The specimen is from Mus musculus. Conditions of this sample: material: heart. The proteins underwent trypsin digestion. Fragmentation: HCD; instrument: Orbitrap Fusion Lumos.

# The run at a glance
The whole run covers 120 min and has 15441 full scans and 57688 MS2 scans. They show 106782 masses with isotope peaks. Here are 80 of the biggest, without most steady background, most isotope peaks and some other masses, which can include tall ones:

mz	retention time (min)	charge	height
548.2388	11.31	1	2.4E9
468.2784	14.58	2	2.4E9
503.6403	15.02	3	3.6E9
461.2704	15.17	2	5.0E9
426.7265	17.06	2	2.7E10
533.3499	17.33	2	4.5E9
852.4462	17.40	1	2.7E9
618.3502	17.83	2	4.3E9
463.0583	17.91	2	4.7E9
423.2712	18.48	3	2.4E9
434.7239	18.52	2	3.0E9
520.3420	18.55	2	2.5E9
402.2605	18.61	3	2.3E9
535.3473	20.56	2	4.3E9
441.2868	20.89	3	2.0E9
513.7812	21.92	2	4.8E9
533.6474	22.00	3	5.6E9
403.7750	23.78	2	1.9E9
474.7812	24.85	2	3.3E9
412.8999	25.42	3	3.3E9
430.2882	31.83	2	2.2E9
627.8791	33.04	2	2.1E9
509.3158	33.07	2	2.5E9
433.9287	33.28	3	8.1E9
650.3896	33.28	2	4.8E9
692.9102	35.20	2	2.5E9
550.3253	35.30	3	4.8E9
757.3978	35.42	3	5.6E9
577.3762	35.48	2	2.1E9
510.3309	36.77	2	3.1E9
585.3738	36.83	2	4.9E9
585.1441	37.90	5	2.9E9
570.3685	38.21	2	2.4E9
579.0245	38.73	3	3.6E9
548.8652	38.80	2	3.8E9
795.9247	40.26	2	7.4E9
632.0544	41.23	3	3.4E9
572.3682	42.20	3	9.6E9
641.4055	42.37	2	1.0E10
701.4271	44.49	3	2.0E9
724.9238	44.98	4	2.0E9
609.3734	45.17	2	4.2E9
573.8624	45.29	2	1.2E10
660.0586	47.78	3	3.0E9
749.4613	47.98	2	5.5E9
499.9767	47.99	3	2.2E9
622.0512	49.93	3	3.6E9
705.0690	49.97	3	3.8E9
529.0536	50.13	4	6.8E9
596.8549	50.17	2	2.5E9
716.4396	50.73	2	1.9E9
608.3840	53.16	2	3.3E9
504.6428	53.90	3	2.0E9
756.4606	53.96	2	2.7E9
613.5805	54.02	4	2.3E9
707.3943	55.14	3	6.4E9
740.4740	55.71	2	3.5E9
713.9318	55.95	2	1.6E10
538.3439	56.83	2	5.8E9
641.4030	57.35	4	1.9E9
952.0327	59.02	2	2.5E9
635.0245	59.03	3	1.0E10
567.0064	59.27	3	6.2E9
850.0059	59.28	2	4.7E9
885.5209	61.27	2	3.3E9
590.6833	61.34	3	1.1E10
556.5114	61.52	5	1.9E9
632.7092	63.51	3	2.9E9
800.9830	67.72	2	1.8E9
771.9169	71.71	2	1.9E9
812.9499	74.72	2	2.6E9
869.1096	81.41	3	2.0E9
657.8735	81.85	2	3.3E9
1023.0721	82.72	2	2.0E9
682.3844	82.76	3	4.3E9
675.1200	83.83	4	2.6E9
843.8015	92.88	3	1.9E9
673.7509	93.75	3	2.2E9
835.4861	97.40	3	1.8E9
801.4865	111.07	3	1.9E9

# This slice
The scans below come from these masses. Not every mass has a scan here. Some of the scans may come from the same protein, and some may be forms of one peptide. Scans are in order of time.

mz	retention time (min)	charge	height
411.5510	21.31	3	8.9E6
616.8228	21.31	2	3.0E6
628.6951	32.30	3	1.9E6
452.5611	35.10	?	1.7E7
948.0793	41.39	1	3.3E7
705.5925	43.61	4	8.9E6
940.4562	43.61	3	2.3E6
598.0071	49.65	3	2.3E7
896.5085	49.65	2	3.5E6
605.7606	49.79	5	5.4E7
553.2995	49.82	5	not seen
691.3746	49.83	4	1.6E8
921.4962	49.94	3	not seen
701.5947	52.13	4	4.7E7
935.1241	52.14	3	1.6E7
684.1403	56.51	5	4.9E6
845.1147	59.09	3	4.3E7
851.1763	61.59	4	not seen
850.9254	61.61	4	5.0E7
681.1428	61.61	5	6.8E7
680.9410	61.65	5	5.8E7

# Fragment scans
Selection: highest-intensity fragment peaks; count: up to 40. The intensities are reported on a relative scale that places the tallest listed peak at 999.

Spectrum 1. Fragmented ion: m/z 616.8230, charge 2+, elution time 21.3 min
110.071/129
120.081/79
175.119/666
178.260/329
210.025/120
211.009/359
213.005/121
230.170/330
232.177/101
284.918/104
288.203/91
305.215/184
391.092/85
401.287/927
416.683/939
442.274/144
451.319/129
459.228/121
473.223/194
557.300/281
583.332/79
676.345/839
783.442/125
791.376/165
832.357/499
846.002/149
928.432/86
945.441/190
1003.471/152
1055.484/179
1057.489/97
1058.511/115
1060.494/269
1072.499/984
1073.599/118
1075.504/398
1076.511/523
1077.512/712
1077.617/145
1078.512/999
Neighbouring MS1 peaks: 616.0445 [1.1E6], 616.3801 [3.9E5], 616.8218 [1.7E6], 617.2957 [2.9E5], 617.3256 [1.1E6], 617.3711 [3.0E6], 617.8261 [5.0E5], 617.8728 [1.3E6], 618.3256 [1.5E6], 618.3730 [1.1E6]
Sequence: [TMTpro]-HDC[Carbamidomethyl]DLLR
Reliability: 0.99
From: Myosin-6 (Myh6, Q02566) (or a close relative)
Peak labels: 175.119 (y1), 288.203 (y2), 401.287 (y3), 676.345 (y5), 791.376 (y6), 442.274 (b1), 557.300 (b2), 832.357 (b4), 416.683 (b4^2), 945.441 (b5), 473.223 (b5^2), 391.092 (internal-DC[Carbamidomethyl]D), 110.071 (H immonium), 305.215 (whole tag)

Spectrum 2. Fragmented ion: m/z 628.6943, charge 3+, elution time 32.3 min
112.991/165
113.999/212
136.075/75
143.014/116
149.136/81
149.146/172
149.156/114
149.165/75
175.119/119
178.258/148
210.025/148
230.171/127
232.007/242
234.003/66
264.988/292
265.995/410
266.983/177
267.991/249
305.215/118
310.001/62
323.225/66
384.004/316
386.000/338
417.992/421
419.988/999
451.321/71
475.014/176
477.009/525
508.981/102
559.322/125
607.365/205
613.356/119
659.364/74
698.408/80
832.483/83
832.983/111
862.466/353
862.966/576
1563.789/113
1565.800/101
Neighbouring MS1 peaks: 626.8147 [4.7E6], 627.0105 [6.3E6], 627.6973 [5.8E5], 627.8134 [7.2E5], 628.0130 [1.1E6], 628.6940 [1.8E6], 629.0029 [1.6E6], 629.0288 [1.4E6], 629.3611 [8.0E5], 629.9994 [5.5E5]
Sequence: [TMTpro]-SK[TMTpro]ANSEVAQWR
Reliability: 0.40
From: Myosin-6 (Myh6, Q02566) (or a close relative), if the peptide is right
Peak labels: 175.119 (y1), 659.364 (y5), 613.356 (b6^2), 698.408 (b8^2), 305.215 (whole tag)

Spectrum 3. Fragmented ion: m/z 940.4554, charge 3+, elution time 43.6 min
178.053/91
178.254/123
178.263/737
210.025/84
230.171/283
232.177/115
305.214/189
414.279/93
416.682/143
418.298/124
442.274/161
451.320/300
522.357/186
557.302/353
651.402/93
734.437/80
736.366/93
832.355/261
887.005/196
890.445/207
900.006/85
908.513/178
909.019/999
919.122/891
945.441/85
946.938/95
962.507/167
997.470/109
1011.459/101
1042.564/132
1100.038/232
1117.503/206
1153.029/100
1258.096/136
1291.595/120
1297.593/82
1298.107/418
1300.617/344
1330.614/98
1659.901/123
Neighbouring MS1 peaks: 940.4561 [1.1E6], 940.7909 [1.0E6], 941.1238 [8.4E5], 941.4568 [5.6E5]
Compared with scan 1, the neutral mass is about 1586.71 Da heavier. The peaks in common include scan 1's b1, b2, b4, b4^2 and b5.
Sequence: [TMTpro]-HDC[Carbamidomethyl]DLLREQYEEEM[Oxidation]EAK[TMTpro]
Reliability: 0.99
From: Myosin-6 (Myh6, Q02566)
Peak labels: 451.320 (y1), 522.357 (y2), 651.402 (y3), 442.274 (b1), 557.302 (b2), 832.355 (b4), 416.682 (b4^2), 945.441 (b5), 736.366 (b9^2), 946.938 (b12^2), 1011.459 (b13^2), 734.437 (y4-CH4SO), 1330.614 (y8-H2O), 414.279 (a1), 919.122 (precursor-CH4SO^3), 305.214 (whole tag)

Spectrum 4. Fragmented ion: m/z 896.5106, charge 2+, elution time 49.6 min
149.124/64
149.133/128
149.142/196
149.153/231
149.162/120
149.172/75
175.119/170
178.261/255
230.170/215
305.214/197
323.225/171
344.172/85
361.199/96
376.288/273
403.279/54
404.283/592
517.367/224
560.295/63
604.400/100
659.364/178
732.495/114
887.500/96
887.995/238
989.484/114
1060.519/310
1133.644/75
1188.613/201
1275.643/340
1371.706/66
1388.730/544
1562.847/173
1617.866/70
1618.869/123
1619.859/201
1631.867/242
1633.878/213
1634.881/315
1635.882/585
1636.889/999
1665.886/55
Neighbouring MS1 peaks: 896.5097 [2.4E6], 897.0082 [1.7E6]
Sequence: VLSK[TMTpro]ANSEVAQWR
Reliability: 0.99
From: Myosin-6 (Myh6, Q02566) (or a close relative)
Peak labels: 175.119 (y1), 361.199 (y2), 560.295 (y4), 659.364 (y5), 989.484 (y8), 1060.519 (y9), 732.495 (b4), 1133.644 (b8), 344.172 (y2-NH3), 887.500 (precursor-H2O^2), 887.995 (precursor-NH3^2), 305.214 (whole tag)

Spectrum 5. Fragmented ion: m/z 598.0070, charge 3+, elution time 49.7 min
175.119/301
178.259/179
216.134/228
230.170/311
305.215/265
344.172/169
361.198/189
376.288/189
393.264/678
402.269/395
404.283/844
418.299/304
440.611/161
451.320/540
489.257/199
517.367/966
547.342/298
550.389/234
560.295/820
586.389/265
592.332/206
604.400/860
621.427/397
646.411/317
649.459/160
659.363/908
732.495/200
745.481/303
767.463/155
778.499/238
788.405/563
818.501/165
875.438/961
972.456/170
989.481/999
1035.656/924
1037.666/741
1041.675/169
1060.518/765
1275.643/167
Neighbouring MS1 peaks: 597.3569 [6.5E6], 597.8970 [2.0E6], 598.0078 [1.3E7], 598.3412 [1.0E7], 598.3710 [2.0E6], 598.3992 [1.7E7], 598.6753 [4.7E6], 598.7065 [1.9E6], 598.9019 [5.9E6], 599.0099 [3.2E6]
The same neutral mass as scan 4, in a different charge state and at about the same time. Recurring here: that scan's b4, y1, y2, y4, y5, y8 and y9.
Sequence: VLSK[TMTpro]ANSEVAQWR
Reliability: 0.99
From: Myosin-6 (Myh6, Q02566) (or a close relative)
Peak labels: 175.119 (y1), 361.198 (y2), 489.257 (y3), 560.295 (y4), 659.363 (y5), 788.405 (y6), 875.438 (y7), 989.481 (y8), 1060.518 (y9), 732.495 (b4), 402.269 (b5^2), 344.172 (y2-NH3), 972.456 (y8-NH3), 393.264 (b5-H2O^2), 592.332 (precursor-NH3^3), 305.215 (whole tag)

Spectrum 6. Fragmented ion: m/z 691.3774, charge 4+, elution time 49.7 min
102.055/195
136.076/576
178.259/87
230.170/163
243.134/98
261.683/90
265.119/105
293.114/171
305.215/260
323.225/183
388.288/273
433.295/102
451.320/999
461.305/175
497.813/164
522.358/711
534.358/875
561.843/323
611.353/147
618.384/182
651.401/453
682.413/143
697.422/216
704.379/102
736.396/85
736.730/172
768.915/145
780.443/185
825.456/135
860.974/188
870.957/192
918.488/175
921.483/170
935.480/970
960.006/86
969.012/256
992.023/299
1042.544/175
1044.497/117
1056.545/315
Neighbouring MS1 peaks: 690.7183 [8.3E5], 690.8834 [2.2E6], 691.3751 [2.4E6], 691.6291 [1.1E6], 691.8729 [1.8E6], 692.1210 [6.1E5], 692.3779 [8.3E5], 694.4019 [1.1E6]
Sequence: TK[TMTpro]YETDAIQRTEELEEAK[TMTpro]
Reliability: 0.99
From: Myosin-6 (Myh6, Q02566) (or a close relative)
Peak labels: 451.320 (y1), 522.358 (y2), 261.683 (y2^2), 651.401 (y3), 780.443 (y4), 768.915 (y10^2), 825.456 (y11^2), 860.974 (y12^2), 918.488 (y13^2), 969.012 (y14^2), 534.358 (b2), 697.422 (b3), 1042.544 (b6), 870.957 (b12^2), 935.480 (b13^2), 992.023 (b14^2), 1056.545 (b15^2), 960.006 (y14-H2O^2), 243.134 (internal-EL), 265.119 (internal-YE-CO), 293.114 (internal-YE), 102.055 (E immonium), 136.076 (Y immonium), 305.215 (whole tag)

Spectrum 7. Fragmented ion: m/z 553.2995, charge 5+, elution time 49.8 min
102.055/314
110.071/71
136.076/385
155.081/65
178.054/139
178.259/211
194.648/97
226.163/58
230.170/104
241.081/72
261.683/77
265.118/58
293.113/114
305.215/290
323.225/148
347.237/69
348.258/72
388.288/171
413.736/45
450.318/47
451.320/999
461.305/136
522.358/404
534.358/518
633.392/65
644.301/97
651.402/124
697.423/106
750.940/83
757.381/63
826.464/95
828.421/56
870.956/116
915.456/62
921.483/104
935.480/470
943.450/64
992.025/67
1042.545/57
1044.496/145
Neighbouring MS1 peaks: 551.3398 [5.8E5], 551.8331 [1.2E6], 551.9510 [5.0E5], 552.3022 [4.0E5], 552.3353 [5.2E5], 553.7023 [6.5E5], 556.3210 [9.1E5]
The same neutral mass as scan 6, in a different charge state and at about the same time. Shared peaks include that scan's b6, b12^2, b13^2, b14^2, y1, y2, y2^2 and y3.
Sequence: TK[TMTpro]YETDAIQRTEELEEAK[TMTpro]
Reliability: 0.99
From: Myosin-6 (Myh6, Q02566) (or a close relative)
Peak labels: 451.320 (y1), 226.163 (y1^2), 522.358 (y2), 261.683 (y2^2), 651.402 (y3), 534.358 (b2), 697.423 (b3), 826.464 (b4), 413.736 (b4^2), 1042.545 (b6), 870.956 (b12^2), 935.480 (b13^2), 992.025 (b14^2), 633.392 (y3-H2O), 265.118 (internal-YE-CO), 293.113 (internal-YE), 102.055 (E immonium), 136.076 (Y immonium), 305.215 (whole tag)

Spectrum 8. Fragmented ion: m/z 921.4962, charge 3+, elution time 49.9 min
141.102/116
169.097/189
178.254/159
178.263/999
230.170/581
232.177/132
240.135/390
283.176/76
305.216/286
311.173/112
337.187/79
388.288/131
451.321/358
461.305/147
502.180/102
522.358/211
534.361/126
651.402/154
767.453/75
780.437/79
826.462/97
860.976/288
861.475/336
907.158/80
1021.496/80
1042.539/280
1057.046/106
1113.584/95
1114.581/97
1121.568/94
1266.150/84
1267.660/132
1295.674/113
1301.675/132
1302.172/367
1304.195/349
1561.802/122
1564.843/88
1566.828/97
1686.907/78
The same neutral mass as scan 7, in a different charge state and at about the same time. The peaks in common include that scan's b2, b4, b6, y1, y2 and y3.
Sequence: TK[TMTpro]YETDAIQRTEELEEAK[TMTpro]
Reliability: 0.90
From: Myosin-6 (Myh6, Q02566) (or a close relative)
Peak labels: 451.321 (y1), 522.358 (y2), 651.402 (y3), 780.437 (y4), 860.976 (y12^2), 534.361 (b2), 826.462 (b4), 1042.539 (b6), 1113.584 (b7), 305.216 (whole tag), 861.475 (y12^2 iso1), 1114.581 (b7 iso1)

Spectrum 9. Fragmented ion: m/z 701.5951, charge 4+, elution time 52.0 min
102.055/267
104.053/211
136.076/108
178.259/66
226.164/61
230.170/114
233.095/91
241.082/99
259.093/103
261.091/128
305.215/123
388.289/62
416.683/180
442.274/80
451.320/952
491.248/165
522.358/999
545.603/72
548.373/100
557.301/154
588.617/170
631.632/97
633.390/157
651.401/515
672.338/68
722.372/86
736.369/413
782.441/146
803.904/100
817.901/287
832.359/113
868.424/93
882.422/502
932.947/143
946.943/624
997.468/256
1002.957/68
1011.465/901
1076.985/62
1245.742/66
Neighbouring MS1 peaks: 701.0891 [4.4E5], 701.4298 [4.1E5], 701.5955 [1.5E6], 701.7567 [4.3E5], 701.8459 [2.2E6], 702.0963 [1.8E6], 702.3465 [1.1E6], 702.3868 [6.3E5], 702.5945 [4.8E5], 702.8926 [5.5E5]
Against scan 3, the neutral mass is about 15.99 Da lighter. Recurring here: that scan's b4, b4^2, b9^2, b12^2, b13^2, y1, y2 and y3.
Sequence: [TMTpro]-HDC[Carbamidomethyl]DLLREQYEEEMEAK[TMTpro]
Reliability: 0.99
From: Myosin-6 (Myh6, Q02566)
Peak labels: 451.320 (y1), 226.164 (y1^2), 522.358 (y2), 651.401 (y3), 782.441 (y4), 442.274 (b1), 557.301 (b2), 832.359 (b4), 416.683 (b4^2), 672.338 (b8^2), 736.369 (b9^2), 491.248 (b9^3), 817.901 (b10^2), 545.603 (b10^3), 882.422 (b11^2), 588.617 (b11^3), 946.943 (b12^2), 631.632 (b12^3), 1011.465 (b13^2), 1076.985 (b14^2), 633.390 (y3-H2O), 1002.957 (b13-NH3^2), 233.095 (internal-EM-CO), 241.082 (internal-EE-H2O), 259.093 (internal-EE), 261.091 (internal-EM), 102.055 (E immonium), 104.053 (M immonium), 136.076 (Y immonium), 305.215 (whole tag)

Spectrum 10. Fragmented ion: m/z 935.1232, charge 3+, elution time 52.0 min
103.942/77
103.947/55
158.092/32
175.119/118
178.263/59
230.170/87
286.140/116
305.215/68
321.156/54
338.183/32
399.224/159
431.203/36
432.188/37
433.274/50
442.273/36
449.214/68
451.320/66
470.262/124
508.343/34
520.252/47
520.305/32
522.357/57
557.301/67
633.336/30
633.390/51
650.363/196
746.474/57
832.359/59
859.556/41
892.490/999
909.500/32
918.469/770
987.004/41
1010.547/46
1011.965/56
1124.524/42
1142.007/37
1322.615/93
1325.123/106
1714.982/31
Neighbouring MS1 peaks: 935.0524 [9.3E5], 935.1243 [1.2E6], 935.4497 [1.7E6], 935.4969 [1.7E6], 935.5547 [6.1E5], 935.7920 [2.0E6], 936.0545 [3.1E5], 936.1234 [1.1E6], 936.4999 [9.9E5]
The same neutral mass as scan 9, at another charge and at about the same time. Shared peaks include that scan's b1, b2, b4, y1 and y2.
Sequence: [TMTpro]-HDC[Carbamidomethyl]DLLREQYEEEMEAK[TMTpro]
Reliability: 0.90
From: Myosin-6 (Myh6, Q02566)
Peak labels: 451.320 (y1), 522.357 (y2), 442.273 (b1), 557.301 (b2), 832.359 (b4), 633.390 (y3-H2O), 305.215 (whole tag)

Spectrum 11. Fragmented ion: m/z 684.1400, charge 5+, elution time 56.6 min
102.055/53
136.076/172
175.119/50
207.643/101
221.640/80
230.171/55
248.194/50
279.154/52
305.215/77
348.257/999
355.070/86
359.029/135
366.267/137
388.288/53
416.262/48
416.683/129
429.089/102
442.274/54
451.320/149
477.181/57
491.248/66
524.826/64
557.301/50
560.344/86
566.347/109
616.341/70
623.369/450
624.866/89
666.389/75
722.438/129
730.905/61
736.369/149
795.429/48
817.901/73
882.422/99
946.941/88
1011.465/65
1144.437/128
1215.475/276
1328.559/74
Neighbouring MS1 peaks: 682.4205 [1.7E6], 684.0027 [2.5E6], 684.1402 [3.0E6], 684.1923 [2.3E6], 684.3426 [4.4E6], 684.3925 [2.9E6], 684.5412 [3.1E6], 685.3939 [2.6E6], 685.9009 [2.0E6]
Relative to scan 3, the neutral mass is about 597.32 Da heavier. Recurring here: that scan's b1, b2, b4^2, b9^2, b12^2 and b13^2.
Sequence: [TMTpro]-HDC[Carbamidomethyl]DLLREQYEEEM[Oxidation]EAK[TMTpro]AELQR
Reliability: 0.99
From: Myosin-6 (Myh6, Q02566)
Peak labels: 175.119 (y1), 416.262 (y3), 616.341 (y5), 524.826 (y6^2), 560.344 (y7^2), 624.866 (y8^2), 442.274 (b1), 221.640 (b1^2), 557.301 (b2), 279.154 (b2^2), 416.683 (b4^2), 736.369 (b9^2), 491.248 (b9^3), 817.901 (b10^2), 882.422 (b11^2), 946.941 (b12^2), 1011.465 (b13^2), 102.055 (E immonium), 136.076 (Y immonium), 305.215 (whole tag)

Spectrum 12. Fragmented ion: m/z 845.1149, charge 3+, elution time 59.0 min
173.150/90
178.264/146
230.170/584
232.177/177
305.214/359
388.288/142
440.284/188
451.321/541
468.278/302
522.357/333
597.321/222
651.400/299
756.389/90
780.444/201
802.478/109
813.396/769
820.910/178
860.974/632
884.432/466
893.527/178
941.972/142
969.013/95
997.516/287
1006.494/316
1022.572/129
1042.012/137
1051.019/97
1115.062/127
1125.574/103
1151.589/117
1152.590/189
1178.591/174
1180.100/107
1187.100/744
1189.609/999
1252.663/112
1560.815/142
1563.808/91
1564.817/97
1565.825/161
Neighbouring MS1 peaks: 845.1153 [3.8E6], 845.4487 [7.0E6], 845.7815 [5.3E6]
Relative to scan 7, the neutral mass is about 229.14 Da lighter. The peaks in common include that scan's y1, y2 and y3. Shifted by that mass, divided by the ion's charge: scan 7's b3 to 468.278 (b1 here), b4 to 597.321 (b2 here), b6 to 813.396 (b4 here), b12^2 to 756.389 (b10^2 here), b13^2 to 820.910 (b11^2 here).
Sequence: [TMTpro]-YETDAIQRTEELEEAK[TMTpro]
Reliability: 0.99
From: Myosin-6 (Myh6, Q02566) (or a close relative)
Peak labels: 451.321 (y1), 522.357 (y2), 651.400 (y3), 780.444 (y4), 893.527 (y5), 1022.572 (y6), 1252.663 (y8), 860.974 (y12^2), 969.013 (y14^2), 468.278 (b1), 597.321 (b2), 813.396 (b4), 884.432 (b5), 997.516 (b6), 1125.574 (b7), 756.389 (b10^2), 820.910 (b11^2), 941.972 (b13^2), 1006.494 (b14^2), 1042.012 (b15^2), 440.284 (a1), 305.214 (whole tag)

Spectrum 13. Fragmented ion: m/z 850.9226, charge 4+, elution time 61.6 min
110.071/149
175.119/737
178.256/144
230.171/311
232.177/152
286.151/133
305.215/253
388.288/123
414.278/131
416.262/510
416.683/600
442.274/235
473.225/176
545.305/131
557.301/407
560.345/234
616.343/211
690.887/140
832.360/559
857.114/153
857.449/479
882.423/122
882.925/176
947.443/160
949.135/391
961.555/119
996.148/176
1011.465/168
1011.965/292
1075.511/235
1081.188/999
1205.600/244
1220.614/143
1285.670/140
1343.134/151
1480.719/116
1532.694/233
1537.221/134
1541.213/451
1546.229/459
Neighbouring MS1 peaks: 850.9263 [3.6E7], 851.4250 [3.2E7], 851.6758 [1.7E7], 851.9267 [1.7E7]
Compared with scan 11, the neutral mass is about 16.00 Da lighter. Shared peaks include scan 11's b2, b4^2, b11^2, b13^2, y1, y3, y5 and y7^2.
Sequence: [TMTpro]-HDC[Carbamidomethyl]DLLREQYEEEMEAK[TMTpro]AELQR
Reliability: 0.99
From: Myosin-6 (Myh6, Q02566)
Peak labels: 175.119 (y1), 416.262 (y3), 545.305 (y4), 616.343 (y5), 560.345 (y7^2), 857.114 (y18^3), 442.274 (b1), 557.301 (b2), 832.360 (b4), 416.683 (b4^2), 473.225 (b5^2), 882.423 (b11^2), 1011.465 (b13^2), 286.151 (y2-NH3), 414.278 (a1), 110.071 (H immonium), 305.215 (whole tag), 882.925 (b11^2 iso1), 1011.965 (b13^2 iso1)

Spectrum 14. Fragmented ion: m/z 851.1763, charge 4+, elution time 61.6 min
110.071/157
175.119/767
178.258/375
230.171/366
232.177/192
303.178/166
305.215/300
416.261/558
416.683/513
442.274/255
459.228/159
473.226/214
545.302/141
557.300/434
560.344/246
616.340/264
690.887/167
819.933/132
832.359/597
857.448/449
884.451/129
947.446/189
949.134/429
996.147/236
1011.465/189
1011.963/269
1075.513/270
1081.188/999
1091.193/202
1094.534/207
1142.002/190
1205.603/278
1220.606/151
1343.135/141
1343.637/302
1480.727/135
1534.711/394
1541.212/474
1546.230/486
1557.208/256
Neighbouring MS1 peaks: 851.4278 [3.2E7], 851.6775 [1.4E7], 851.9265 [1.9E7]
Sequence: [TMTpro]-HDC[Carbamidomethyl]DLLREQYEEEMEAK[TMTpro]AELQR isolated at M+1
Reliability: 0.70
Could also be: [TMTpro]-HDC[Carbamidomethyl]DLLREQ[Deamidated]YEEEMEAK[TMTpro]AELQR (0.15)
The 1 Da shift has two readings: isotope or deamidation.
From: Myosin-6 (Myh6, Q02566)
Peak labels for the first candidate: 175.119 (y1), 303.178 (y2), 416.261 (y3), 545.302 (y4), 616.340 (y5), 560.344 (y7^2), 442.274 (b1), 557.300 (b2), 832.359 (b4), 416.683 (b4^2), 473.226 (b5^2), 1011.465 (b13^2), 110.071 (H immonium), 305.215 (whole tag), 1011.963 (b13^2 iso1)

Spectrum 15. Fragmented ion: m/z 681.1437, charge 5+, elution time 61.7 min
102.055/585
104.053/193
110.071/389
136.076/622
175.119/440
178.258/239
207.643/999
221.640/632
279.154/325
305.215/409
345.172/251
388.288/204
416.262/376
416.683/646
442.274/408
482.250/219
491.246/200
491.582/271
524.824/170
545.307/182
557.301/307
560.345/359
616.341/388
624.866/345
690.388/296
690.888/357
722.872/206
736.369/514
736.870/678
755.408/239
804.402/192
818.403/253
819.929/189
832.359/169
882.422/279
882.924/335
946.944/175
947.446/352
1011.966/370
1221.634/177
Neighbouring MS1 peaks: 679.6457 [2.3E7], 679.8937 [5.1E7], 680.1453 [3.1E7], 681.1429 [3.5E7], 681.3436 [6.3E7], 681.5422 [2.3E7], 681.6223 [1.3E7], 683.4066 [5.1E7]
Sequence: [TMTpro]-HDC[Carbamidomethyl]DLLREQYEEEMEAK[TMTpro]AELQR isolated at M+1
Reliability: 0.98
From: Myosin-6 (Myh6, Q02566)
Peak labels: 175.119 (y1), 416.262 (y3), 545.307 (y4), 616.341 (y5), 524.824 (y6^2), 560.345 (y7^2), 624.866 (y8^2), 690.388 (y9^2), 442.274 (b1), 221.640 (b1^2), 557.301 (b2), 279.154 (b2^2), 832.359 (b4), 416.683 (b4^2), 736.369 (b9^2), 491.246 (b9^3), 882.422 (b11^2), 946.944 (b12^2), 102.055 (E immonium), 104.053 (M immonium), 110.071 (H immonium), 136.076 (Y immonium), 305.215 (whole tag), 491.582 (b9^3 iso1), 690.888 (y9^2 iso1), 736.870 (b9^2 iso1), 882.924 (b11^2 iso1), 947.446 (b12^2 iso1)

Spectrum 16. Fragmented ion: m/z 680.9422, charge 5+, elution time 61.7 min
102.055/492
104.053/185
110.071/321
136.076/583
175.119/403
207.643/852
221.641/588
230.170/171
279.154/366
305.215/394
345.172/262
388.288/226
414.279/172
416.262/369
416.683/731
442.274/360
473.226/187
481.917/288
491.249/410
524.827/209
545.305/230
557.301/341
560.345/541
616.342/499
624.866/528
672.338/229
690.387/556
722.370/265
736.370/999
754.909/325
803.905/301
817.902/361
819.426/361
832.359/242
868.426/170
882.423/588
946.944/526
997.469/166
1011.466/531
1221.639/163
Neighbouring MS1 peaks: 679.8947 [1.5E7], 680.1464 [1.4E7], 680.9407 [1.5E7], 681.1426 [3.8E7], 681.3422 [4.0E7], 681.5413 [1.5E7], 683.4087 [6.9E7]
The same neutral mass as scan 13, at another charge and at about the same time. Recurring here: that scan's b5^2, b11^2, b13^2, y1, y3, y4, y5 and y7^2.
Sequence: [TMTpro]-HDC[Carbamidomethyl]DLLREQYEEEMEAK[TMTpro]AELQR
Reliability: 0.99
From: Myosin-6 (Myh6, Q02566)
Peak labels: 175.119 (y1), 416.262 (y3), 545.305 (y4), 616.342 (y5), 524.827 (y6^2), 560.345 (y7^2), 624.866 (y8^2), 690.387 (y9^2), 754.909 (y10^2), 819.426 (y11^2), 442.274 (b1), 221.641 (b1^2), 557.301 (b2), 279.154 (b2^2), 832.359 (b4), 416.683 (b4^2), 473.226 (b5^2), 672.338 (b8^2), 736.370 (b9^2), 491.249 (b9^3), 817.902 (b10^2), 882.423 (b11^2), 946.944 (b12^2), 1011.466 (b13^2), 414.279 (a1), 102.055 (E immonium), 104.053 (M immonium), 110.071 (H immonium), 136.076 (Y immonium), 305.215 (whole tag)

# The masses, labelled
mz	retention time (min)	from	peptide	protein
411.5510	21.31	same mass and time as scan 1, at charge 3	[TMTpro]-HDC[Carbamidomethyl]DLLR	Myh6 (or a close relative)
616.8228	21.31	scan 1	[TMTpro]-HDC[Carbamidomethyl]DLLR	Myh6 (or a close relative)
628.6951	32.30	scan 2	[TMTpro]-SK[TMTpro]ANSEVAQWR (only a guess)	Myh6 (or a close relative), if the peptide is right
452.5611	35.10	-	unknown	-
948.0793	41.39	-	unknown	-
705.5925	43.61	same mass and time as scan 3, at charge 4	[TMTpro]-HDC[Carbamidomethyl]DLLREQYEEEM[Oxidation]EAK[TMTpro]	Myh6
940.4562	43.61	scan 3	[TMTpro]-HDC[Carbamidomethyl]DLLREQYEEEM[Oxidation]EAK[TMTpro]	Myh6
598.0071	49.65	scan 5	VLSK[TMTpro]ANSEVAQWR	Myh6 (or a close relative)
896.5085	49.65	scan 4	VLSK[TMTpro]ANSEVAQWR	Myh6 (or a close relative)
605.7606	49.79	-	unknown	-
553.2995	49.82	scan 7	TK[TMTpro]YETDAIQRTEELEEAK[TMTpro]	Myh6 (or a close relative)
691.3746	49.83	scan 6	TK[TMTpro]YETDAIQRTEELEEAK[TMTpro]	Myh6 (or a close relative)
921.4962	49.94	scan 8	TK[TMTpro]YETDAIQRTEELEEAK[TMTpro]	Myh6 (or a close relative)
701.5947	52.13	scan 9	[TMTpro]-HDC[Carbamidomethyl]DLLREQYEEEMEAK[TMTpro]	Myh6
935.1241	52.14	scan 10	[TMTpro]-HDC[Carbamidomethyl]DLLREQYEEEMEAK[TMTpro]	Myh6
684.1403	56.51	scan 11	[TMTpro]-HDC[Carbamidomethyl]DLLREQYEEEM[Oxidation]EAK[TMTpro]AELQR	Myh6
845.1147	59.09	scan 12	[TMTpro]-YETDAIQRTEELEEAK[TMTpro]	Myh6 (or a close relative)
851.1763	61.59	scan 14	[TMTpro]-HDC[Carbamidomethyl]DLLREQYEEEMEAK[TMTpro]AELQR isolated at M+1 (uncertain)	Myh6
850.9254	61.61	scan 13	[TMTpro]-HDC[Carbamidomethyl]DLLREQYEEEMEAK[TMTpro]AELQR	Myh6
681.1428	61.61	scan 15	[TMTpro]-HDC[Carbamidomethyl]DLLREQYEEEMEAK[TMTpro]AELQR isolated at M+1	Myh6
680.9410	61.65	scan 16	[TMTpro]-HDC[Carbamidomethyl]DLLREQYEEEMEAK[TMTpro]AELQR	Myh6

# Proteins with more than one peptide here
- Scans 1, 3, 4, 5, 6, 7, 8, 9, 10, 11, 12, 13, 14, 15 and 16: 6 peptides of Myosin-6 (Myh6, Q02566). These scans cover residues 1340-1392 of its 1938 residues. 4 of the peptides could also come from a close relative. Scan 2 may belong here too.